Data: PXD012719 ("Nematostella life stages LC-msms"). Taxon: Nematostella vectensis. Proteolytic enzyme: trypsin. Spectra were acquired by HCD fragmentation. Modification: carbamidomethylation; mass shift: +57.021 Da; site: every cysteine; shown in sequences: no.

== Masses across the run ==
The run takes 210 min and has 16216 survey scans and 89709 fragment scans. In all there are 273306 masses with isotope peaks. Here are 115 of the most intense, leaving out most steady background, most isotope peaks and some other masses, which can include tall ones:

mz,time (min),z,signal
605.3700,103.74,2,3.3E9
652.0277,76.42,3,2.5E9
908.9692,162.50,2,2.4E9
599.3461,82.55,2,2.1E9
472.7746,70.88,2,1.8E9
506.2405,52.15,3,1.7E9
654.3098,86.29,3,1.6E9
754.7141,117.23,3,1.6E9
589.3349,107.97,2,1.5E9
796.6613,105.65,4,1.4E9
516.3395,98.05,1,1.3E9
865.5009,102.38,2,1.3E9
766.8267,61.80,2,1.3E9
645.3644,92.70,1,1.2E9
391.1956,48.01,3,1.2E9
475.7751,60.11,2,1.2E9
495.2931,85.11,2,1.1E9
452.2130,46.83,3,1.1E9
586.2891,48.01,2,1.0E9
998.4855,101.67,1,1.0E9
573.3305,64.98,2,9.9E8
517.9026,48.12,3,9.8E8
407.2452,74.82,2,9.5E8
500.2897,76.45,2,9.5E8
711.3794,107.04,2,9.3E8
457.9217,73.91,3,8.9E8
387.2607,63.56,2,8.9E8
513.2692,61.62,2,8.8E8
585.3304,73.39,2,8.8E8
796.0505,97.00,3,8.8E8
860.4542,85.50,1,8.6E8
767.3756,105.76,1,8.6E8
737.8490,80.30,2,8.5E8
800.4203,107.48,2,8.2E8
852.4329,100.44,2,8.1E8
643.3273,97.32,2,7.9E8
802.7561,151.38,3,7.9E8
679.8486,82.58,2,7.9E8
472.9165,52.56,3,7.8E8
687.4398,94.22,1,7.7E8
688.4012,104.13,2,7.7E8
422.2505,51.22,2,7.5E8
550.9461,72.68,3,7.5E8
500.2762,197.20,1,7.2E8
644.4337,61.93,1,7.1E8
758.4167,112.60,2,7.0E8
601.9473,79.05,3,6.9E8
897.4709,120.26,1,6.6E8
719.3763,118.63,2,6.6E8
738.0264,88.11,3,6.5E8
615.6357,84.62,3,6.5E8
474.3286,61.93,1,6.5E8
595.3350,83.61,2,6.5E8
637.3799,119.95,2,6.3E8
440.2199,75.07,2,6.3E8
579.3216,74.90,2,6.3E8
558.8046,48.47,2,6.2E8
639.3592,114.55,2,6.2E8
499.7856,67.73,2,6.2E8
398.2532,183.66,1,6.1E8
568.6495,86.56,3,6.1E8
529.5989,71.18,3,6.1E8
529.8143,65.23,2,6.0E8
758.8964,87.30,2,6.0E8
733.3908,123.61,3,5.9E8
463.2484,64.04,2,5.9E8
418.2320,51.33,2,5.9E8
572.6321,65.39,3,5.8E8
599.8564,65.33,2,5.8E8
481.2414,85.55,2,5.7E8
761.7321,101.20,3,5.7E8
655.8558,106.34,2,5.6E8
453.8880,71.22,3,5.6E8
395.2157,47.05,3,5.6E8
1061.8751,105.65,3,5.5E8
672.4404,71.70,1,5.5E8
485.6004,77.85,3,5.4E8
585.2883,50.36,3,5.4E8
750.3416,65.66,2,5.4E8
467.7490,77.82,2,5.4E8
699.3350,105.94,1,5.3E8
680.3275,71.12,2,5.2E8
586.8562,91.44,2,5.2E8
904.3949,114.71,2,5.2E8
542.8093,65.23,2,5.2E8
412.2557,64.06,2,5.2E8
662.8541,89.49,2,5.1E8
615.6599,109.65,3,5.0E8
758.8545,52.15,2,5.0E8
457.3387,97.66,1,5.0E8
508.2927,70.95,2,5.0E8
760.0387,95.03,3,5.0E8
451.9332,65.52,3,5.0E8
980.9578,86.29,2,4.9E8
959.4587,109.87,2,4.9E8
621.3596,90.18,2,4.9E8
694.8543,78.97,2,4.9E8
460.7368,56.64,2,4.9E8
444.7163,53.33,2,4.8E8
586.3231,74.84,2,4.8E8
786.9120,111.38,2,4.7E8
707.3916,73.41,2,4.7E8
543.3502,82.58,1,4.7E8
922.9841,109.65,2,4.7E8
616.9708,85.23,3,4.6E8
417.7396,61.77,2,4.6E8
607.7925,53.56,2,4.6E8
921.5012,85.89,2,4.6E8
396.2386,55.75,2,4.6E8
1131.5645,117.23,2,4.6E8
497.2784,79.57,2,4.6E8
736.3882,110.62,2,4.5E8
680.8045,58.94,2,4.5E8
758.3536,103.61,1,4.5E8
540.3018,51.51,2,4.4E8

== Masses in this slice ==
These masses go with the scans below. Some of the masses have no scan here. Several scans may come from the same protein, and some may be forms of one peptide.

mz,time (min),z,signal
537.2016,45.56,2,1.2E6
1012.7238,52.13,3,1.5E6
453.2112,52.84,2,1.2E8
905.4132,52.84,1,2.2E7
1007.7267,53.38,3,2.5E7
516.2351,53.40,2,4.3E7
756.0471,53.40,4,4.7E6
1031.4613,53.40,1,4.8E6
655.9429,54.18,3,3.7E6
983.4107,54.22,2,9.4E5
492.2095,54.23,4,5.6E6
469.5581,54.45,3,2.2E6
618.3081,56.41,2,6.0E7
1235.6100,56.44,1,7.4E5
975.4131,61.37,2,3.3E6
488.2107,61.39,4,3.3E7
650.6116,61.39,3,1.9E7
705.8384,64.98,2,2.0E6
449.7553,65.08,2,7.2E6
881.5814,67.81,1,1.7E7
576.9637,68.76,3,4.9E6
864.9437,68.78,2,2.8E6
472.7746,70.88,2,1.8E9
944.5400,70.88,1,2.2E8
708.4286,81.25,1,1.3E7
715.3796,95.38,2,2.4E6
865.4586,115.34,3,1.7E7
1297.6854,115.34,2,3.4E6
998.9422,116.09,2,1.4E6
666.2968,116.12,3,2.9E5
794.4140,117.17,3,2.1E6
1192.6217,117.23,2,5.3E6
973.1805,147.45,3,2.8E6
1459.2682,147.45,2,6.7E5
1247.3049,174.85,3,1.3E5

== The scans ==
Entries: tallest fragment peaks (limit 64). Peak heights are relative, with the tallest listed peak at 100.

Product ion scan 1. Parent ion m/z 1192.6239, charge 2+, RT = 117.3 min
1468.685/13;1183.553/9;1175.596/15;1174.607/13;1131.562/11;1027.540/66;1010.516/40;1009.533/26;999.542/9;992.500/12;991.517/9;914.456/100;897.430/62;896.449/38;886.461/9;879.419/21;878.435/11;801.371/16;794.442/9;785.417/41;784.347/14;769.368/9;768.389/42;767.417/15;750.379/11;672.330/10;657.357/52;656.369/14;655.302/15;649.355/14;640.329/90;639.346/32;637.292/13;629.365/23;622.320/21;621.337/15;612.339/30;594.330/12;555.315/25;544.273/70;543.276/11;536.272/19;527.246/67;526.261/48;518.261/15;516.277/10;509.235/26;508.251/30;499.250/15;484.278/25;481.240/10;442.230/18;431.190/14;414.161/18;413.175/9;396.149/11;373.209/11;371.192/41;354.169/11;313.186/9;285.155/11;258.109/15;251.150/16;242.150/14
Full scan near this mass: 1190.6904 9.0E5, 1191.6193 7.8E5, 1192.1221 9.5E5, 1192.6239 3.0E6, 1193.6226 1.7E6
What each peak is: 543.276 b5, 639.346 b6-NH3, 640.329 y6-NH3, 656.369 b6, 657.357 y6, 768.389 y7-H2O, 769.368 y7-NH3
Matches:
#1 IDKDAIVLLLEDCPEEGLNPK picked at isotope +3 (confidence 0.40)
#2 NAGESIYLKCISSQDLASRIR picked at isotope +3 (confidence 0.10)

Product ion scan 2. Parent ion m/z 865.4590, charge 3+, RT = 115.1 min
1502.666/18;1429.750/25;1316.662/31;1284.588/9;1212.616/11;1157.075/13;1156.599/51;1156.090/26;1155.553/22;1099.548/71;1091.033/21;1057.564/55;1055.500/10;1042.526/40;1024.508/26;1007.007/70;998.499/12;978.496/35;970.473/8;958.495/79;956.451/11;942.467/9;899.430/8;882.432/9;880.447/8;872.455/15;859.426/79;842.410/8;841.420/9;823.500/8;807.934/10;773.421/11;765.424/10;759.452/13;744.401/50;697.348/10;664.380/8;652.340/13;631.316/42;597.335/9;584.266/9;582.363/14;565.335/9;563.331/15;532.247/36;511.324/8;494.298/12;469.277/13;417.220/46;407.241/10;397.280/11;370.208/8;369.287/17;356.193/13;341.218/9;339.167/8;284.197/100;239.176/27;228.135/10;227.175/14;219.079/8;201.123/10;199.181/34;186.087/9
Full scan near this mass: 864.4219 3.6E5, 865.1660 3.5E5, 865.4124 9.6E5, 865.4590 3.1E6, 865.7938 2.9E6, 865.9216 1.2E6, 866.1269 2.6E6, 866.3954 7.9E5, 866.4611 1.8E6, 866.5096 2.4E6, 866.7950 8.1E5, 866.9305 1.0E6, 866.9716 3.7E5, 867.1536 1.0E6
What each peak is: 186.087 internal-NA, 199.181 internal-LI-CO, 227.175 internal-LI, 228.135 internal-IN, 284.197 b3, 341.218 internal-LIN, 356.193 internal-INAG, 369.287 a4, 397.280 b4, 417.220 y3, 494.298 b5-NH3, 511.324 b5, 532.247 y4, 565.335 b6-NH3, 582.363 b6, 631.316 y5, 744.401 y6, 807.934 y14²⁺, 841.420 y7-H2O, 859.426 y7, 872.455 y15²⁺, 958.495 y8, 978.496 y17²⁺, 998.499 y18-NH3²⁺, 1007.007 y18²⁺, 1042.526 y19²⁺, 1057.564 y9, 1091.033 y20-NH3²⁺, 1099.548 y20²⁺, 1156.090 y21²⁺, 1156.599 y21²⁺ M+1, 1316.662 y11, 1429.750 y12
Matches:
#1 VALINAGPDEGKLCVVVDLVDQNR (confidence 0.99)

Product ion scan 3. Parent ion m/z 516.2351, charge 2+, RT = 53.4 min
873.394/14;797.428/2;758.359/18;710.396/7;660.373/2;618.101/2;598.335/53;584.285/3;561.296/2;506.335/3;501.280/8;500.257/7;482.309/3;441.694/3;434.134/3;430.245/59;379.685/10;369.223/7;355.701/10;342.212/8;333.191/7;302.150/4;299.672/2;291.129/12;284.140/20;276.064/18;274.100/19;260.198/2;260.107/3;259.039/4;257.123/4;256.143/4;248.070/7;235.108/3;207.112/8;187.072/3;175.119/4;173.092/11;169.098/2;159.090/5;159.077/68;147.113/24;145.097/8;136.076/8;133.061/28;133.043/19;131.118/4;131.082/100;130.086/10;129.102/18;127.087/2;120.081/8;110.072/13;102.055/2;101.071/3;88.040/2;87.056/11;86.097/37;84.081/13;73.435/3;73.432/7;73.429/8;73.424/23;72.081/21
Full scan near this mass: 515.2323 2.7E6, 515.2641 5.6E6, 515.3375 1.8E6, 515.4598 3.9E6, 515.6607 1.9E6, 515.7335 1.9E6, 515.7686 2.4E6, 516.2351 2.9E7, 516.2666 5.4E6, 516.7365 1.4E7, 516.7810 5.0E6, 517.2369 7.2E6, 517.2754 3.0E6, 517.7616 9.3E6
What each peak is: 84.081 imm K-NH3, 88.040 imm D, 129.102 y1-H2O, 130.086 y1-NH3, 131.082 a2, 133.043 imm C(cam), 147.113 y1, 159.077 b2, 159.090 imm W, 169.098 internal-PA, 187.072 internal-AD, 248.070 internal-DC-CO, 256.143 internal-PW-CO, 274.100 b3, 276.064 internal-DC, 284.140 internal-PW, 299.672 y5²⁺, 333.191 y2, 379.685 y6²⁺, 430.245 y3, 434.134 b4, 501.280 y4, 598.335 y5, 758.359 y6, 873.394 y7
Matches:
#1 SADCPAPWK (confidence 0.99)

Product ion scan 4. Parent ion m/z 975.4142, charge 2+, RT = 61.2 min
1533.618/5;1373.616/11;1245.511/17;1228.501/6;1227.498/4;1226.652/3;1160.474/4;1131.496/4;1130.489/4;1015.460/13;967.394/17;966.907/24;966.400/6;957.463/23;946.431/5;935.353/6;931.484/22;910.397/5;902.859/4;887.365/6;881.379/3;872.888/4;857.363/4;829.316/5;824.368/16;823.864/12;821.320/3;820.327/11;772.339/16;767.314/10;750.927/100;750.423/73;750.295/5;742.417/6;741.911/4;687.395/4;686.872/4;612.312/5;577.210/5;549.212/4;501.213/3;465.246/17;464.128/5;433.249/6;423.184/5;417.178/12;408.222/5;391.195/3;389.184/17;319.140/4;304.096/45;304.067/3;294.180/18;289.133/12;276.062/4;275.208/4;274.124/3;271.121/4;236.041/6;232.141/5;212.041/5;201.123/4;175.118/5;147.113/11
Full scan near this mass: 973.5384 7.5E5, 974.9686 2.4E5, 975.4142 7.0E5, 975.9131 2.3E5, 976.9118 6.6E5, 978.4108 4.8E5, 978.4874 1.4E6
What each peak is: 147.113 y1, 276.062 internal-DC, 289.133 internal-CK, 294.180 y2, 304.096 b3, 319.140 internal-FGN, 389.184 a4, 391.195 y3-NH3, 408.222 y3, 417.178 b4, 465.246 y4, 549.212 a5, 577.210 b5, 612.312 y5, 767.314 y12²⁺, 772.339 y6, 820.327 b7, 823.864 y13²⁺, 824.368 y13²⁺ M+1, 881.379 y14²⁺, 887.365 y7, 935.353 b8, 966.400 p-H2O²⁺, 966.907 p-NH3²⁺, 1015.460 y8, 1130.489 y9, 1131.496 y9 M+1, 1160.474 b10-H2O, 1227.498 y10-H2O, 1228.501 y10-NH3, 1245.511 y10, 1373.616 y11, 1533.618 y12
Matches:
#1 MGDLCKDDKDCFGNFK (confidence 0.99)

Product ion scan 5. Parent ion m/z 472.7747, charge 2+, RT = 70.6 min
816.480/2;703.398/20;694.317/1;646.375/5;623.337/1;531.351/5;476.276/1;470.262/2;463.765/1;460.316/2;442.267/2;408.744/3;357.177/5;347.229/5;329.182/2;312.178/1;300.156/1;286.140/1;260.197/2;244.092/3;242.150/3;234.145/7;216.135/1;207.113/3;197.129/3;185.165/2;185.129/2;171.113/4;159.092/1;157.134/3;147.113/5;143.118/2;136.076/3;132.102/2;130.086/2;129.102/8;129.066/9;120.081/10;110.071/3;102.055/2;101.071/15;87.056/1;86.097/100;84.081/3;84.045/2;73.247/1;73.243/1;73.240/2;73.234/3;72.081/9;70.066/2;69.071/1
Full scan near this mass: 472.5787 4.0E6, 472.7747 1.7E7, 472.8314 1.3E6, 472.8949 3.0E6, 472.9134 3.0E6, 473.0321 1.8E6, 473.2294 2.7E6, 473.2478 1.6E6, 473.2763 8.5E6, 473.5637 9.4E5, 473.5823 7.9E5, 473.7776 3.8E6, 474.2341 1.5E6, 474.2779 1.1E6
What each peak is: 84.045 imm Q-NH3, 84.081 imm K-NH3, 86.097 imm L/I, 101.071 a1, 129.102 y1-H2O, 130.086 y1-NH3, 147.113 y1, 216.135 y2-H2O, 234.145 y2, 242.150 internal-IQ, 244.092 b2, 329.182 a3, 347.229 y3, 357.177 b3, 408.744 y7²⁺, 442.267 a4, 463.765 p-H2O²⁺, 470.262 b4, 816.480 y7
Matches:
#1 QDIIQLSK (confidence 0.90)

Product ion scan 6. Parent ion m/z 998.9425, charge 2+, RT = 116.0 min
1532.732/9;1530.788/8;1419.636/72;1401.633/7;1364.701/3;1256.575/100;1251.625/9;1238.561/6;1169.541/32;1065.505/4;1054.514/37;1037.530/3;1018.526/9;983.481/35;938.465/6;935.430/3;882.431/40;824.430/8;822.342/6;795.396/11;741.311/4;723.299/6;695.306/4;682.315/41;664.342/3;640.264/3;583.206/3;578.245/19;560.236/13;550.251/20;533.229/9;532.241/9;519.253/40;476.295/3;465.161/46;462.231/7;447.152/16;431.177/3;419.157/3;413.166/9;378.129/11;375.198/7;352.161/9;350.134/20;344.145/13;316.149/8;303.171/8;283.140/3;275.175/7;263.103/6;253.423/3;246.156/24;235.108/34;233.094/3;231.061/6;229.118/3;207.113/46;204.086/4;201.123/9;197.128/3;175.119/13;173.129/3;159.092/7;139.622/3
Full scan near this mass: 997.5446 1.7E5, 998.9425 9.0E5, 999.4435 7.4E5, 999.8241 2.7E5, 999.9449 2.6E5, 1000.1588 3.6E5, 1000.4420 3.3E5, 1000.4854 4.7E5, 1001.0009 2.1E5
What each peak is: 173.129 internal-SL-CO, 175.119 y1, 201.123 internal-SL, 207.113 a2, 229.118 internal-DL, 231.061 internal-DD, 235.108 b2, 246.156 y2, 263.103 internal-FD, 344.145 internal-DDL, 350.134 b3, 375.198 y3, 378.129 internal-FDD, 447.152 b4-H2O, 462.231 y4, 465.161 b4, 519.253 y5, 550.251 a5, 560.236 b5-H2O, 578.245 b5, 682.315 y6, 723.299 b6-H2O, 741.311 b6, 795.396 y7, 882.431 y8, 983.481 y9, 1054.514 y10, 1169.541 y11, 1238.561 y12-H2O, 1256.575 y12, 1401.633 y13-H2O, 1419.636 y13, 1532.732 y14
Matches:
#1 SFDDLYSDATSLYGSEAR (confidence 0.99)

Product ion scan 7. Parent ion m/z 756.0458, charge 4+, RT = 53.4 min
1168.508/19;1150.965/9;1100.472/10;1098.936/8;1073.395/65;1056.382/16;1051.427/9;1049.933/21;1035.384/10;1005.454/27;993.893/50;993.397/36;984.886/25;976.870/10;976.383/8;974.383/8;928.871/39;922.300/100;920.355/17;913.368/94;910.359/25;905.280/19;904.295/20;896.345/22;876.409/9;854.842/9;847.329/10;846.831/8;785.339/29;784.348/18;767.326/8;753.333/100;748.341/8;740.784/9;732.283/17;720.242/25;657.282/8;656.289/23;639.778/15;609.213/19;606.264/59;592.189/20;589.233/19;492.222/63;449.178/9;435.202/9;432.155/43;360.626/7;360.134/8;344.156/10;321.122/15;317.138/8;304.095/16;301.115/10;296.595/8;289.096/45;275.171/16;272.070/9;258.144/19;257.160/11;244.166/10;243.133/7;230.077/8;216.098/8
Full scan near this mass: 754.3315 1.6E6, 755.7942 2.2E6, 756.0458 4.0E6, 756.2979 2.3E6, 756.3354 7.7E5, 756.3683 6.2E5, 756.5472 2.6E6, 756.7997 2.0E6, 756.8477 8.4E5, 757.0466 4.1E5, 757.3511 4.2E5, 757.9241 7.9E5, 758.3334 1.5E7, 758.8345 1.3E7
What each peak is: 216.098 internal-QS, 243.133 internal-IE, 257.160 y2-H2O, 258.144 y2-NH3, 275.171 y2, 289.096 internal-QC, 301.115 internal-GDQ, 304.095 b3, 317.138 internal-CR, 432.155 b4, 435.202 y3, 492.222 y4, 589.233 y5-NH3, 592.189 b5, 606.264 y5, 720.242 b6, 740.784 b12²⁺, 753.333 y6, 896.345 y7-NH3, 904.295 b8-H2O, 905.280 b8-NH3, 910.359 b15²⁺, 913.368 y7, 920.355 y14-NH3²⁺, 922.300 b8, 928.871 y14²⁺, 974.383 b16²⁺, 984.886 y15-NH3²⁺, 993.397 y15²⁺, 993.893 y15²⁺ M+1, 1035.384 b9, 1049.933 y16²⁺, 1073.395 y8, 1098.936 y17-NH3²⁺, 1150.965 y18²⁺
Matches:
#1 MGDQCQSDIECRPNQQCCFNGCQK picked at isotope +1 (confidence 0.99)

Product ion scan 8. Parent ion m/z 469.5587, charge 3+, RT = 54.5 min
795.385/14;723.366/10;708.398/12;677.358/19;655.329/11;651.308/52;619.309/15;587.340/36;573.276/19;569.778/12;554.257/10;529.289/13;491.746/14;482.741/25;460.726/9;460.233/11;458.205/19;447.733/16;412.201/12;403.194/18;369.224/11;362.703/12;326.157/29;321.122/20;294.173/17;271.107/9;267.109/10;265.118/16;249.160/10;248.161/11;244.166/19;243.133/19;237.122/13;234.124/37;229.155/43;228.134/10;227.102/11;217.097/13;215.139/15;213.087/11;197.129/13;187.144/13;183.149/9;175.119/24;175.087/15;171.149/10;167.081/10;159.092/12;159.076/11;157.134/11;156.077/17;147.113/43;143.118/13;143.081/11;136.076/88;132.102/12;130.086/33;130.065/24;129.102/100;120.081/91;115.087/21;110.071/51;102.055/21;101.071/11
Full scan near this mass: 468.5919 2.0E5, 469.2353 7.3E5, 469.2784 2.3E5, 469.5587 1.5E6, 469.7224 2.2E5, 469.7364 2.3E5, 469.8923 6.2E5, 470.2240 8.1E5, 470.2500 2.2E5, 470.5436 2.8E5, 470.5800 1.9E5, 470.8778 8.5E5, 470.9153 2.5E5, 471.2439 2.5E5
What each peak is: 102.055 imm E, 110.071 imm H, 120.081 imm F, 129.102 y1-H2O, 130.086 y1-NH3, 136.076 imm Y, 147.113 y1, 234.124 a2, 248.161 y2, 294.173 y5²⁺, 362.703 y6²⁺, 482.741 y8-H2O²⁺, 491.746 y8²⁺, 573.276 y9²⁺, 587.340 y5
Matches:
#1 NFYEEHPEITK (confidence 0.99)

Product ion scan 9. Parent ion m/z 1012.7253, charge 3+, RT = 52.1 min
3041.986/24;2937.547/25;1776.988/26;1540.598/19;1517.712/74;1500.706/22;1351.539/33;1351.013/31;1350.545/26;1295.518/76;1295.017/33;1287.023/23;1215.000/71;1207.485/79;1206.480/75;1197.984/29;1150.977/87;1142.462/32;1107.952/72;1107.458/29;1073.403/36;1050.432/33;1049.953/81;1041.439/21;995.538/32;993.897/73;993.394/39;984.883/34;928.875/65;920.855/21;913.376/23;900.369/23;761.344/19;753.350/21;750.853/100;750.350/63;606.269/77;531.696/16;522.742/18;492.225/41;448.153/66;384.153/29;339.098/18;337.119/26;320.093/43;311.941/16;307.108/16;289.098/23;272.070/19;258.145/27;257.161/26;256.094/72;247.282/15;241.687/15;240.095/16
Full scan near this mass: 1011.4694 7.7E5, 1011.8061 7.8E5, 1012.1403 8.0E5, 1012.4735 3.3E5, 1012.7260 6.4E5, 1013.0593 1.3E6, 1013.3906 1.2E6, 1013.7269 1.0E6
What each peak is: 256.094 b3-CH4SO, 257.161 y2-H2O, 258.145 y2-NH3, 289.098 internal-QC, 320.093 b3, 384.153 b4-CH4SO, 448.153 b4, 492.225 y4, 606.269 y5, 913.376 y7, 928.875 y14²⁺, 984.883 y15-NH3²⁺, 993.394 y15²⁺, 993.897 y15²⁺ M+1, 1041.439 y16-NH3²⁺, 1049.953 y16²⁺, 1073.403 y8, 1107.458 y17²⁺, 1107.952 y17²⁺ M+1, 1142.462 y18-NH3²⁺, 1150.977 y18²⁺, 1206.480 y19-NH3²⁺, 1215.000 y19²⁺, 1295.017 y20²⁺, 1295.518 y20²⁺ M+1, 1350.545 y21-NH3²⁺, 1540.598 y12
Matches:
#1 M(ox)GDQCQSDIECRPNQQCCFNGCQK (confidence 0.99)

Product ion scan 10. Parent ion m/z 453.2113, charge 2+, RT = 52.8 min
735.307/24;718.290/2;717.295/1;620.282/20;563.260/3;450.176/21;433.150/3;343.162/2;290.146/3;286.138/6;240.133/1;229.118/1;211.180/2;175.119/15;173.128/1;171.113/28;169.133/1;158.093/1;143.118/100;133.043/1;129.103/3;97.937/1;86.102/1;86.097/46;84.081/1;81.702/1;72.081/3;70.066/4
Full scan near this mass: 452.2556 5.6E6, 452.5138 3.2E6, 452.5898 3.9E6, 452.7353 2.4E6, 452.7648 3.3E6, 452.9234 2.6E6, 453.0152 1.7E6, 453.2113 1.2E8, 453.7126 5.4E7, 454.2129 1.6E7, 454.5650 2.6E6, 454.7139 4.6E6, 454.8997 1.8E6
What each peak is: 86.097 imm L/I, 133.043 imm C(cam), 143.118 a2, 158.093 y1-NH3, 171.113 b2, 175.119 y1, 229.118 internal-LD, 286.138 b3, 290.146 y2, 343.162 b4, 433.150 y3-NH3, 450.176 y3, 563.260 y4, 620.282 y5, 717.295 y6-H2O, 735.307 y6
Matches:
#1 GLDGICDR (confidence 0.99)

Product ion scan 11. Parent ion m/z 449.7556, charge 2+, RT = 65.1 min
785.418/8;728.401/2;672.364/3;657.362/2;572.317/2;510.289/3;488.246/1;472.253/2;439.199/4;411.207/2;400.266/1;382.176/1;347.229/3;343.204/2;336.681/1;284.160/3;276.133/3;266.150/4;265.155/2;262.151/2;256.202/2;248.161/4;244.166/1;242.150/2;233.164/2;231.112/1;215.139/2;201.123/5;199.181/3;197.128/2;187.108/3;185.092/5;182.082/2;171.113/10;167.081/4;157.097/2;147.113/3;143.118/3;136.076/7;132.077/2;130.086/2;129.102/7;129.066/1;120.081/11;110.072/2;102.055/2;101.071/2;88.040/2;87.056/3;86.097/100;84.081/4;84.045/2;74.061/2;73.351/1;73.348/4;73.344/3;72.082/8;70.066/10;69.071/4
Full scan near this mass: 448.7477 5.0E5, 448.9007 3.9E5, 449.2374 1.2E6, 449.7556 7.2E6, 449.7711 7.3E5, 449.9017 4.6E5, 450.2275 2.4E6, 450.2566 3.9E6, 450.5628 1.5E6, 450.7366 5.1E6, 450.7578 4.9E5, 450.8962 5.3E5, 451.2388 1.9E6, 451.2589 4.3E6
What each peak is: 72.082 imm V, 74.061 imm T, 84.081 imm K-NH3, 86.097 imm L/I, 101.071 internal-GA-CO, 120.081 imm F, 129.066 internal-GA, 129.102 y1-H2O, 130.086 y1-NH3, 136.076 imm Y, 143.118 a2, 147.113 y1, 171.113 b2, 201.123 internal-VT, 242.150 b3, 248.161 y2, 276.133 internal-GAF, 347.229 y3, 382.176 internal-AFY, 439.199 internal-GAFY, 510.289 y4, 657.362 y5, 728.401 y6, 785.418 y7
Matches:
#1 IGAFYVTK (confidence 0.99)

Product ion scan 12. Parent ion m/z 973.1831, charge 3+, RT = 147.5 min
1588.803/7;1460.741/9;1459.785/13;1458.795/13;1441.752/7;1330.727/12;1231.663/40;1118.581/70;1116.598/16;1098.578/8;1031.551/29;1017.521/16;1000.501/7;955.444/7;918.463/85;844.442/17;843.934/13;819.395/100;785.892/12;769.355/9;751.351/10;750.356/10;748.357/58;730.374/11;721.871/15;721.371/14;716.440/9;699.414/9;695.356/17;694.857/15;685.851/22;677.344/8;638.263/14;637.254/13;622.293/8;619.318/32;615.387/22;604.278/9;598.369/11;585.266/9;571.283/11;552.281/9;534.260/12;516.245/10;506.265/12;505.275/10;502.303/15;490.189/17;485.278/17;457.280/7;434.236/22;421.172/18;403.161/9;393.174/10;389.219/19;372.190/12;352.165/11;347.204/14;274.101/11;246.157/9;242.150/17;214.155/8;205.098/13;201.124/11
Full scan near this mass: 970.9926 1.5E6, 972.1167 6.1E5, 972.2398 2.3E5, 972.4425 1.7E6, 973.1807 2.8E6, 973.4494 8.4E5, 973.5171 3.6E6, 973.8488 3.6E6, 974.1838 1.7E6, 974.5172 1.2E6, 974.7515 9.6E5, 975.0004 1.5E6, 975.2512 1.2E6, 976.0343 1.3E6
What each peak is: 201.124 internal-IS, 214.155 a2, 242.150 b2, 246.157 y2, 274.101 internal-TDG, 347.204 y3, 372.190 b3-NH3, 389.219 b3, 434.236 y4, 485.278 b4-NH3, 502.303 b4, 505.275 y5, 615.387 b5, 619.318 y6, 699.414 b6-NH3, 716.440 b6, 748.357 y7, 819.395 y8, 918.463 y9, 1000.501 b9-NH3, 1017.521 b9, 1031.551 y10, 1098.578 b10-H2O, 1116.598 b10, 1118.581 y11, 1231.663 y12, 1330.727 y13, 1458.795 y14
Matches:
#1 QLFLLTDGEVGNTAQVISLVAENASTAR (confidence 0.99)

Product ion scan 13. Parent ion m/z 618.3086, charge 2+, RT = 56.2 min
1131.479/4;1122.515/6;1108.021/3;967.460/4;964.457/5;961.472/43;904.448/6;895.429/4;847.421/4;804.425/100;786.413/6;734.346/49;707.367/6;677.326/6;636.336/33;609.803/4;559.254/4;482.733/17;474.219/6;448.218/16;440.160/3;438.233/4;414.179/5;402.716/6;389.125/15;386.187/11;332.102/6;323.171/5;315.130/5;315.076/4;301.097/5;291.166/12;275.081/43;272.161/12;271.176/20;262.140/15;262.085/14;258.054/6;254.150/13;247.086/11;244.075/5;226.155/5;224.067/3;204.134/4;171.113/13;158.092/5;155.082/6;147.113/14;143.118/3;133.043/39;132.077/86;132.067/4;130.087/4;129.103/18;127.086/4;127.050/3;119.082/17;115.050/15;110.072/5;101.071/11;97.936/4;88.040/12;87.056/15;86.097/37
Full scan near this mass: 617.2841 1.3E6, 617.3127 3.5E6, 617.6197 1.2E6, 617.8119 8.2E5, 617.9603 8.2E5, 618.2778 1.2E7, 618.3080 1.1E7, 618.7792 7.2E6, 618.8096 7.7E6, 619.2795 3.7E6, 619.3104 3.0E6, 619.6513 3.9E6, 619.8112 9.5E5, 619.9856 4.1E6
What each peak is: 86.097 imm L/I, 129.103 y1-H2O, 130.087 y1-NH3, 133.043 imm C(cam), 143.118 a2, 147.113 y1, 171.113 b2, 204.134 y2, 254.150 b3-H2O, 272.161 b3, 291.166 y3, 402.716 y8²⁺, 414.179 b4-H2O, 438.233 y4, 474.219 y9-NH3²⁺, 482.733 y9²⁺, 636.336 y6, 707.367 y7, 786.413 y8-H2O, 804.425 y8, 964.457 y9, 1122.515 y11
Matches:
#1 LGTCPAPTFSGK (confidence 0.99)

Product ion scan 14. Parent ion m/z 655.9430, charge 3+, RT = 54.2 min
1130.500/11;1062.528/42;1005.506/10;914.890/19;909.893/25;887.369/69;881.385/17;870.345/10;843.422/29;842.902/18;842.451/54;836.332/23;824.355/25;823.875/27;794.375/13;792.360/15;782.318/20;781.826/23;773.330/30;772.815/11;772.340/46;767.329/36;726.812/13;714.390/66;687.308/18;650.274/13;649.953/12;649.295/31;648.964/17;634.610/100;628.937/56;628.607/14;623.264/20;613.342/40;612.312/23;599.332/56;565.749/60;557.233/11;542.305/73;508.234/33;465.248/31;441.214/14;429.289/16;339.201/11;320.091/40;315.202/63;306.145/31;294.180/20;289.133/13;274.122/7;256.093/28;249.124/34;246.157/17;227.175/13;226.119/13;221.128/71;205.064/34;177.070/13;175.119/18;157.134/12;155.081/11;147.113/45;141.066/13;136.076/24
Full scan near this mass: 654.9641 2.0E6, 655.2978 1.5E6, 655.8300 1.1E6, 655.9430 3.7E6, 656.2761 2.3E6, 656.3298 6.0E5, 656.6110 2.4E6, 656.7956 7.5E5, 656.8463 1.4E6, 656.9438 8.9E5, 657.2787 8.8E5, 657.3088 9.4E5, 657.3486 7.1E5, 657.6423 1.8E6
Relative to scan 4, the neutral mass is about 15.99 Da heavier. The peaks in common include scan 4's y4, y5, y6, y7, y9, y12²⁺, y13²⁺ and y14²⁺. Moved by the same mass: that scan's b3 to 320.091, b7 to 836.332.
What each peak is: 141.066 b2-CH4SO, 147.113 y1, 177.070 a2, 205.064 b2, 256.093 b3-CH4SO, 294.180 y2, 320.091 b3, 465.248 y4, 508.234 y8²⁺, 557.233 y9-NH3²⁺, 565.749 y9²⁺, 612.312 y5, 623.264 y10²⁺, 634.610 p-CH4SO³⁺, 650.274 p-NH3³⁺, 687.308 y11²⁺, 767.329 y12²⁺, 772.340 y6, 823.875 y13²⁺, 836.332 b7, 870.345 y7-NH3, 881.385 y14²⁺, 887.369 y7, 909.893 y15²⁺, 1130.500 y9
Matches:
#1 M(ox)GDLCKDDKDCFGNFK (confidence 0.99)

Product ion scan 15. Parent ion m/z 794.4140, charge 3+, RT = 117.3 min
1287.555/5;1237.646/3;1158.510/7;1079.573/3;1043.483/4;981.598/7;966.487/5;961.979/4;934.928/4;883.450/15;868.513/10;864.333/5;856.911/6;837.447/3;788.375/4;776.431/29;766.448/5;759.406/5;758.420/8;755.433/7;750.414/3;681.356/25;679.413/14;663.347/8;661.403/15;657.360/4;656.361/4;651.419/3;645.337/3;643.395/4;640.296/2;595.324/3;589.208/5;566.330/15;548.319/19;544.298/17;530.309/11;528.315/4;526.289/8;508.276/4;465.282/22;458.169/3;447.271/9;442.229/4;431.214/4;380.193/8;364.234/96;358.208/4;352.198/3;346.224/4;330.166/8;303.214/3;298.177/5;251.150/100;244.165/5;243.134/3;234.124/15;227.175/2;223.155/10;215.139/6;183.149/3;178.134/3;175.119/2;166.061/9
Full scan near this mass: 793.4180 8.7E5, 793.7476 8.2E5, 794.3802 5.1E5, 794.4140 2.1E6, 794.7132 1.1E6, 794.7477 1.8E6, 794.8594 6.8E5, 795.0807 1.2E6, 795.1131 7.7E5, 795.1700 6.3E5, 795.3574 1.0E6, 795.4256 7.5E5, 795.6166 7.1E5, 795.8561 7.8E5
What each peak is: 244.165 y2, 358.208 y3, 442.229 y8²⁺, 528.315 y5, 656.361 b6, 657.360 y6, 755.433 b7, 868.513 b8, 883.450 y8, 981.598 b9, 1043.483 y9, 1158.510 y10, 1287.555 y11
Matches:
#1 IDKDAIVLLLEDCPEEGLNPK (confidence 0.90)

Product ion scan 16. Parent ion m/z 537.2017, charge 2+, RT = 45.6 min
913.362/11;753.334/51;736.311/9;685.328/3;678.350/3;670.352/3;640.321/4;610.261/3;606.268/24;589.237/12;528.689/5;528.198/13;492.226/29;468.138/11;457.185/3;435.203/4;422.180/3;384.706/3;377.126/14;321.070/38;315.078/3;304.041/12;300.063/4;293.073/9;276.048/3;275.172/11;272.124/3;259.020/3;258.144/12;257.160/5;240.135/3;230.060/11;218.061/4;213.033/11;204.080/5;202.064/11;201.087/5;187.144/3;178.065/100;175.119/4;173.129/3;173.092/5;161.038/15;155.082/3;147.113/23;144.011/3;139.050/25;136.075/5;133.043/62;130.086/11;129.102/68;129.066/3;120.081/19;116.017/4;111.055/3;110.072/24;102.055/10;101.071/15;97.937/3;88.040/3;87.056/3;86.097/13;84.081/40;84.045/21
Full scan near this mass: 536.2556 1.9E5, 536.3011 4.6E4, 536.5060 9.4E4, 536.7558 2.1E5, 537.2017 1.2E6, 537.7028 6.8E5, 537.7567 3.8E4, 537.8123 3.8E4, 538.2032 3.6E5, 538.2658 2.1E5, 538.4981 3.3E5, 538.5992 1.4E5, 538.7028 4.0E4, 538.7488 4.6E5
Against scan 9, this peptide measures about 1962.77 Da lighter. Recurring here: scan 9's y4, y5 and y7.
What each peak is: 84.045 imm Q-NH3, 84.081 imm K-NH3, 87.056 imm N, 101.071 imm Q, 120.081 imm F, 129.102 y1-H2O, 130.086 y1-NH3, 133.043 a1, 147.113 y1, 218.061 internal-GC, 257.160 y2-H2O, 258.144 y2-NH3, 275.172 y2, 293.073 a2, 321.070 b2, 435.203 y3, 457.185 y7²⁺, 468.138 b3, 492.226 y4, 528.198 p-H2O²⁺, 528.689 p-NH3²⁺, 589.237 y5-NH3, 606.268 y5, 736.311 y6-NH3, 753.334 y6, 913.362 y7
Matches:
#1 CCFNGCQK (confidence 0.99)

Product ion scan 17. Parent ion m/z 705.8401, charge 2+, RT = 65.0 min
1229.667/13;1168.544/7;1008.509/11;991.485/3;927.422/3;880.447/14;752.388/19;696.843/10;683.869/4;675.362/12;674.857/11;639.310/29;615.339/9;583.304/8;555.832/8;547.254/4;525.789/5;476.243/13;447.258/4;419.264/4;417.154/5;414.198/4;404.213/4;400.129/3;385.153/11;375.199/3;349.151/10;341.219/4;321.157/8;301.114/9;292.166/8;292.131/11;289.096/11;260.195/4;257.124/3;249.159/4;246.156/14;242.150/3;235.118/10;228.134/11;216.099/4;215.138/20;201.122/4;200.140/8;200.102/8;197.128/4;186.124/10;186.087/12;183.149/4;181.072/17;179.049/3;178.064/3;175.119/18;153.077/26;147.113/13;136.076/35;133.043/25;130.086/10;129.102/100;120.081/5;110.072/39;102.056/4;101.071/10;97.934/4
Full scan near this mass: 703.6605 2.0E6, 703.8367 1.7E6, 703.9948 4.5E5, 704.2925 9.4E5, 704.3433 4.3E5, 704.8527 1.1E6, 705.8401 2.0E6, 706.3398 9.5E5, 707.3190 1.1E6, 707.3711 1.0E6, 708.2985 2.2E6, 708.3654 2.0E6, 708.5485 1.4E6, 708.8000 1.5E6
What each peak is: 101.071 imm Q, 102.056 a1, 133.043 imm C(cam), 136.076 imm Y, 175.119 y1, 215.138 a2, 246.156 y2, 375.199 y3, 385.153 b3-H2O, 417.154 internal-CQQ, 476.243 y4, 639.310 y5, 696.843 p-H2O²⁺, 752.388 y6, 880.447 y7, 991.485 y8-NH3, 1008.509 y8, 1168.544 y9
Matches:
#1 ELCQQIYTEAR (confidence 0.99)

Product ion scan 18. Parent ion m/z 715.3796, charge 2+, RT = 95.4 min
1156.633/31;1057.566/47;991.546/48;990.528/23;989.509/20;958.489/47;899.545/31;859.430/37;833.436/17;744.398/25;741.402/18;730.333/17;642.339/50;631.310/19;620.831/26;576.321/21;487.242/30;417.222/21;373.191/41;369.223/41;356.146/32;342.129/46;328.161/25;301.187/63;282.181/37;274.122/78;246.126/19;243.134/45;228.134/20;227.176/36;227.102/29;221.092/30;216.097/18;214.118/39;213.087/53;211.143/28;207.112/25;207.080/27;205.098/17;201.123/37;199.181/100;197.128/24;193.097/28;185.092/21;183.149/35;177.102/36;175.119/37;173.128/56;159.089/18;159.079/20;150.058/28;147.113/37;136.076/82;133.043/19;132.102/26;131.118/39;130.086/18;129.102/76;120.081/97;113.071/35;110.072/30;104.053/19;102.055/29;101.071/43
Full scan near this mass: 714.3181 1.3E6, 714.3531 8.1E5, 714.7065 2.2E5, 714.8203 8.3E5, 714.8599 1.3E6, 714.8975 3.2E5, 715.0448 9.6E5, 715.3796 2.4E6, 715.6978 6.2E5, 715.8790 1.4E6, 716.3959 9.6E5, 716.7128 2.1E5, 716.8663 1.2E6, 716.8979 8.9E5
Relative to scan 2, the neutral mass is about 1164.61 Da lighter. The peaks in common include scan 2's y3, y5, y6, y7, y8 and y9.
What each peak is: 101.071 imm Q, 133.043 imm C(cam), 175.119 y1, 246.126 a2, 274.122 b2, 373.191 b3, 417.222 y3, 631.310 y5, 744.398 y6, 859.430 y7, 958.489 y8, 1057.566 y9, 1156.633 y10
Matches:
#1 LCVVVDLVDQNR (confidence 0.99)

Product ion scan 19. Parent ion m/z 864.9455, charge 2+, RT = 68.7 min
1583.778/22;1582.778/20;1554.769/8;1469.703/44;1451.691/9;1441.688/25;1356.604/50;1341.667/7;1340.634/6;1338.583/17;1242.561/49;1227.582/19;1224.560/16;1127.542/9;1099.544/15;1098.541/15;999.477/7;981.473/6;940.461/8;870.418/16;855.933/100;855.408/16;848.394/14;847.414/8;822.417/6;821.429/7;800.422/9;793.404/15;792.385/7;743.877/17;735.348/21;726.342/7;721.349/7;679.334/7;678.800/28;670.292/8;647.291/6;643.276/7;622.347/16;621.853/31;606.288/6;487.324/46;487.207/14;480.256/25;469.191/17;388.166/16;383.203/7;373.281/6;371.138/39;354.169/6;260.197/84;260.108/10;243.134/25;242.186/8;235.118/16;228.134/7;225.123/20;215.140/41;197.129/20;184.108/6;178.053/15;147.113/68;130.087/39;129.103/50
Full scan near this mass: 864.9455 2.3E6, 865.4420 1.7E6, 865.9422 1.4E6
What each peak is: 129.103 y1-H2O, 130.087 y1-NH3, 147.113 y1, 215.140 a2, 225.123 b2-H2O, 228.134 internal-IN, 242.186 y2-H2O, 243.134 b2, 260.197 y2, 354.169 b3-H2O, 373.281 y3, 469.191 b4-H2O, 487.207 b4, 487.324 y4, 621.853 y10²⁺, 670.292 b11-NH3²⁺, 678.800 b11²⁺, 726.342 b12-H2O²⁺, 735.348 b12²⁺, 743.877 y12²⁺, 800.422 y13²⁺, 855.933 p-H2O²⁺, 981.473 b8-H2O, 999.477 b8, 1099.544 a9, 1127.542 b9, 1224.560 b10-H2O, 1242.561 b10, 1338.583 b11-H2O, 1356.604 b11, 1441.688 a12, 1451.691 b12-H2O, 1469.703 b12, 1554.769 a13, 1582.778 b13, 1583.778 b13 M+1
Matches:
#1 ELEDINREQDNILK (confidence 0.99)

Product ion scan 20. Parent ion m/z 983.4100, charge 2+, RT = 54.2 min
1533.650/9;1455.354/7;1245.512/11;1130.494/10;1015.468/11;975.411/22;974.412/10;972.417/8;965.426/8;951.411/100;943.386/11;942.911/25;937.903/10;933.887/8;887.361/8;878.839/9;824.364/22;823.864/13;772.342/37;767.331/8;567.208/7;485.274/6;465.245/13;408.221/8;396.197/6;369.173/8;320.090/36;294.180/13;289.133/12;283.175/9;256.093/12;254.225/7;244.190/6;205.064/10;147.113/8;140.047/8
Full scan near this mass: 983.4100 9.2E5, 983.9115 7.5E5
Same neutral mass as scan 14, at another charge and at about the same time. The peaks in common include scan 14's y1, y2, y4, y6, y7, y9, y12²⁺ and y13²⁺.
What each peak is: 147.113 y1, 205.064 b2, 256.093 b3-CH4SO, 294.180 y2, 320.090 b3, 369.173 b4-CH4SO, 408.221 y3, 465.245 y4, 767.331 y12²⁺, 772.342 y6, 823.864 y13²⁺, 824.364 y13²⁺ M+1, 887.361 y7, 951.411 p-CH4SO²⁺, 974.412 p-H2O²⁺, 1015.468 y8, 1130.494 y9, 1245.512 y10, 1533.650 y12
Matches:
#1 M(ox)GDLCKDDKDCFGNFK (confidence 0.99)

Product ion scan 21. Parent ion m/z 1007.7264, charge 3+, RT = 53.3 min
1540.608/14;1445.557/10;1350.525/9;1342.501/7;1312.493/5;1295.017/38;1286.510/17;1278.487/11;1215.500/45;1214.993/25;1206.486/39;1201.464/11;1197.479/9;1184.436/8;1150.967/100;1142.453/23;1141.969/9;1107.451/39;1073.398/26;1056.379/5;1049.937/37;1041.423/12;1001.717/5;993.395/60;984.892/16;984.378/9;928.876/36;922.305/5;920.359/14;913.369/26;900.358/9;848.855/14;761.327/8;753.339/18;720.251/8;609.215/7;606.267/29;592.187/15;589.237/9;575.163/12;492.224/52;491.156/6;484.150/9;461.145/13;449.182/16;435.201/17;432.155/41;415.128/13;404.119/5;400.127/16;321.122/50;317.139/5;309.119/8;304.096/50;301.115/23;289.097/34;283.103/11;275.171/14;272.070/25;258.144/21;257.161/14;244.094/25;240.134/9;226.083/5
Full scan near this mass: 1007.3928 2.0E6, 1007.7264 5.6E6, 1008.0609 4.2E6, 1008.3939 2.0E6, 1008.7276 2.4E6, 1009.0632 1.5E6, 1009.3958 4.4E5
What each peak is: 244.094 internal-DQ, 257.161 y2-H2O, 258.144 y2-NH3, 275.171 y2, 289.097 internal-QC, 301.115 internal-GDQ, 304.096 b3, 317.139 internal-CR, 415.128 b4-NH3, 432.155 b4, 435.201 y3, 461.145 internal-GDQC, 491.156 internal-CQSD, 492.224 y4, 575.163 b5-NH3, 589.237 y5-NH3, 592.187 b5, 606.267 y5, 720.251 b6, 753.339 y6, 848.855 y13²⁺, 913.369 y7, 920.359 y14-NH3²⁺, 922.305 b8, 928.876 y14²⁺, 984.892 y15-NH3²⁺, 993.395 y15²⁺, 1001.717 p-NH3³⁺, 1041.423 y16-NH3²⁺, 1049.937 y16²⁺, 1056.379 y8-NH3, 1073.398 y8, 1107.451 y17²⁺, 1141.969 y18-H2O²⁺, 1142.453 y18-NH3²⁺, 1150.967 y18²⁺, 1184.436 y9-NH3, 1201.464 y9, 1206.486 y19-NH3²⁺, 1214.993 y19²⁺, 1215.500 y19²⁺ M+1, 1286.510 y20-NH3²⁺, 1295.017 y20²⁺, 1312.493 y10-NH3, 1350.525 y21-NH3²⁺, 1540.608 y12
Matches:
#1 MGDQCQSDIECRPNQQCCFNGCQK picked at isotope +1 (confidence 0.99)

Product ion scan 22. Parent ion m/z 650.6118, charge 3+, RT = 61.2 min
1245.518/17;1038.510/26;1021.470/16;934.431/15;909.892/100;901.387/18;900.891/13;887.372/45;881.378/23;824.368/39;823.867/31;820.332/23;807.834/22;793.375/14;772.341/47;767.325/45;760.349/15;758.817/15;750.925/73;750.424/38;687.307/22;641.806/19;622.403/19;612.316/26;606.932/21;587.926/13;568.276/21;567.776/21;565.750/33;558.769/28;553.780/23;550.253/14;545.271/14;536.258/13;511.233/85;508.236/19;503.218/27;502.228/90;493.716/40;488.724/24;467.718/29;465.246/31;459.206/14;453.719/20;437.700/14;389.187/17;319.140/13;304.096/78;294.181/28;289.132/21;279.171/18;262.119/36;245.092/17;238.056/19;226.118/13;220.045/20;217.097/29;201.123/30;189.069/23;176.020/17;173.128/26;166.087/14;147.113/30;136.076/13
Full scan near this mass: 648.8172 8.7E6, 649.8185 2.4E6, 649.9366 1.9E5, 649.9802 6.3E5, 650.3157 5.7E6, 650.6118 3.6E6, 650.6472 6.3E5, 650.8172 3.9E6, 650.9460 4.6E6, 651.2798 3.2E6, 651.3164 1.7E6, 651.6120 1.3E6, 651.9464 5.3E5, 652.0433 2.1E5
Same neutral mass as scan 4, at another charge and at about the same time. Shared peaks include scan 4's y4, y5, y6, y7, y10, y12²⁺, y13²⁺ and y14²⁺.
What each peak is: 147.113 y1, 189.069 b2, 294.181 y2, 304.096 b3, 319.140 internal-FGN, 465.246 y4, 508.236 y8²⁺, 565.750 y9²⁺, 587.926 y14³⁺, 606.932 y15³⁺, 612.316 y5, 687.307 y11²⁺, 758.817 y12-NH3²⁺, 767.325 y12²⁺, 772.341 y6, 820.332 b7, 823.867 y13²⁺, 824.368 y13²⁺ M+1, 881.378 y14²⁺, 887.372 y7, 900.891 y15-H2O²⁺, 901.387 y15-NH3²⁺, 909.892 y15²⁺, 1245.518 y10
Matches:
#1 MGDLCKDDKDCFGNFK (confidence 0.99)

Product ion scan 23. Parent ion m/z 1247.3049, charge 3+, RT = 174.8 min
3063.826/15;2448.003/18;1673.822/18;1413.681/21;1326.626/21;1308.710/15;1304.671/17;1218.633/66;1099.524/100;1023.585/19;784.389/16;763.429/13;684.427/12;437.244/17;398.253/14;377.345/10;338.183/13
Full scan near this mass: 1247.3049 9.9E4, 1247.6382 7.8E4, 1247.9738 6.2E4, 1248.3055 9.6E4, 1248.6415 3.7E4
What each peak is: 338.183 y2, 437.244 y3, 784.389 y6, 1099.524 y10, 1218.633 y22²⁺, 1304.671 b11, 1326.626 y12, 1413.681 y13, 1673.822 y15
Matches:
#1 VDIQNPVFDYIPPELVNLFISNIGGNSPSYVYR (confidence 0.90)

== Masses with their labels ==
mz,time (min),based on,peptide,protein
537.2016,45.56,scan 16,CCFNGCQK,WAP domain-containing protein (A7SCV5)
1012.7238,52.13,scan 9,M(ox)GDQCQSDIECRPNQQCCFNGCQK,WAP domain-containing protein (A7SCV5)
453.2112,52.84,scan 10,GLDGICDR,WAP domain-containing protein (A7SCV5)
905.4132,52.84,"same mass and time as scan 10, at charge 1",GLDGICDR,WAP domain-containing protein (A7SCV5)
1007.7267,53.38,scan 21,MGDQCQSDIECRPNQQCCFNGCQK picked at isotope +1,WAP domain-containing protein (A7SCV5)
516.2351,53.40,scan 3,SADCPAPWK,WAP domain-containing protein (A7SCV5)
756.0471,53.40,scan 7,MGDQCQSDIECRPNQQCCFNGCQK picked at isotope +1,WAP domain-containing protein (A7SCV5)
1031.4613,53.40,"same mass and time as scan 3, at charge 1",SADCPAPWK,WAP domain-containing protein (A7SCV5)
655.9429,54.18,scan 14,M(ox)GDLCKDDKDCFGNFK,WAP domain-containing protein (A7SCV5)
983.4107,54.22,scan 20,M(ox)GDLCKDDKDCFGNFK,WAP domain-containing protein (A7SCV5)
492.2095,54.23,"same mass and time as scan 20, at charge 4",M(ox)GDLCKDDKDCFGNFK,WAP domain-containing protein (A7SCV5)
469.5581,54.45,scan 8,NFYEEHPEITK,ATP-dependent RNA helicase DDX42 (A7RY08)
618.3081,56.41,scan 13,LGTCPAPTFSGK,WAP domain-containing protein (A7SCV5)
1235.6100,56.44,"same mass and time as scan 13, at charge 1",LGTCPAPTFSGK,WAP domain-containing protein (A7SCV5)
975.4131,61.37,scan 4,MGDLCKDDKDCFGNFK,WAP domain-containing protein (A7SCV5)
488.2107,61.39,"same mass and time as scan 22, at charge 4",MGDLCKDDKDCFGNFK,WAP domain-containing protein (A7SCV5)
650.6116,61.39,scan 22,MGDLCKDDKDCFGNFK,WAP domain-containing protein (A7SCV5)
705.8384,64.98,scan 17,ELCQQIYTEAR,ATP-dependent RNA helicase DDX42 (A7RY08)
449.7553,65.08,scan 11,IGAFYVTK,Uncharacterized protein (A7SVU4)
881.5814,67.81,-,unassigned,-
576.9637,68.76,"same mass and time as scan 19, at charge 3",ELEDINREQDNILK,Uncharacterized protein (A7SVU4)
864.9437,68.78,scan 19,ELEDINREQDNILK,Uncharacterized protein (A7SVU4)
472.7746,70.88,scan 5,QDIIQLSK,von Willebrand factor A domain-containing protein 5A (A7RNW3)
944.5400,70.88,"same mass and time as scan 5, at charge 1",QDIIQLSK,von Willebrand factor A domain-containing protein 5A (A7RNW3)
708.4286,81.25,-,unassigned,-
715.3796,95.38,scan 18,LCVVVDLVDQNR,Large ribosomal subunit protein eL14 (A7SAM6)
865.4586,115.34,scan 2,VALINAGPDEGKLCVVVDLVDQNR,Large ribosomal subunit protein eL14 (A7SAM6)
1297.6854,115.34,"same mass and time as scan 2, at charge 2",VALINAGPDEGKLCVVVDLVDQNR,Large ribosomal subunit protein eL14 (A7SAM6)
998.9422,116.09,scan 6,SFDDLYSDATSLYGSEAR,Uncharacterized protein (A7SVU4)
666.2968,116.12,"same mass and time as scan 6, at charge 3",SFDDLYSDATSLYGSEAR,Uncharacterized protein (A7SVU4)
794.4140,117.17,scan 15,IDKDAIVLLLEDCPEEGLNPK,Uncharacterized protein (A7SVU4)
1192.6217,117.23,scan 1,IDKDAIVLLLEDCPEEGLNPK picked at isotope +3 (only a guess),"Uncharacterized protein (A7SVU4), if the peptide is right"
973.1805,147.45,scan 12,QLFLLTDGEVGNTAQVISLVAENASTAR,von Willebrand factor A domain-containing protein 5A (A7RNW3)
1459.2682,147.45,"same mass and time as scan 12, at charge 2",QLFLLTDGEVGNTAQVISLVAENASTAR,von Willebrand factor A domain-containing protein 5A (A7RNW3)
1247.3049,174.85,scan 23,VDIQNPVFDYIPPELVNLFISNIGGNSPSYVYR,Translation initiation factor eIF2B subunit beta (A7RTR4)

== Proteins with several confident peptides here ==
- Scans 2 and 18: 2 peptides of Large ribosomal subunit protein eL14 (NEMVEDRAFT_v1g244001, A7SAM6). These scans cover residues 12-35 of its 136 residues.
- Scans 3, 4, 7, 9, 10, 13, 14, 16, 20, 21 and 22: 6 peptides of WAP domain-containing protein (NEMVEDRAFT_v1g113727, A7SCV5). These scans cover residues 63-74, 166-206 and 297-312 of its 326 residues.
- Scans 5 and 12: 2 peptides of von Willebrand factor A domain-containing protein 5A (NEMVEDRAFT_v1g234280, A7RNW3). These scans cover residues 386-413 and 568-575 of its 798 residues.
- Scans 6, 11, 15 and 19: 4 peptides of Uncharacterized protein (NEMVEDRAFT_v1g218266, A7SVU4). These scans cover residues 124-137, 407-424, 430-437 and 487-507 of its 740 residues. Scan 1 may belong here too.
- Scans 8 and 17: 2 peptides of ATP-dependent RNA helicase DDX42 (NEMVEDRAFT_v1g97621, A7RY08). These scans cover residues 69-79 and 190-200 of its 518 residues.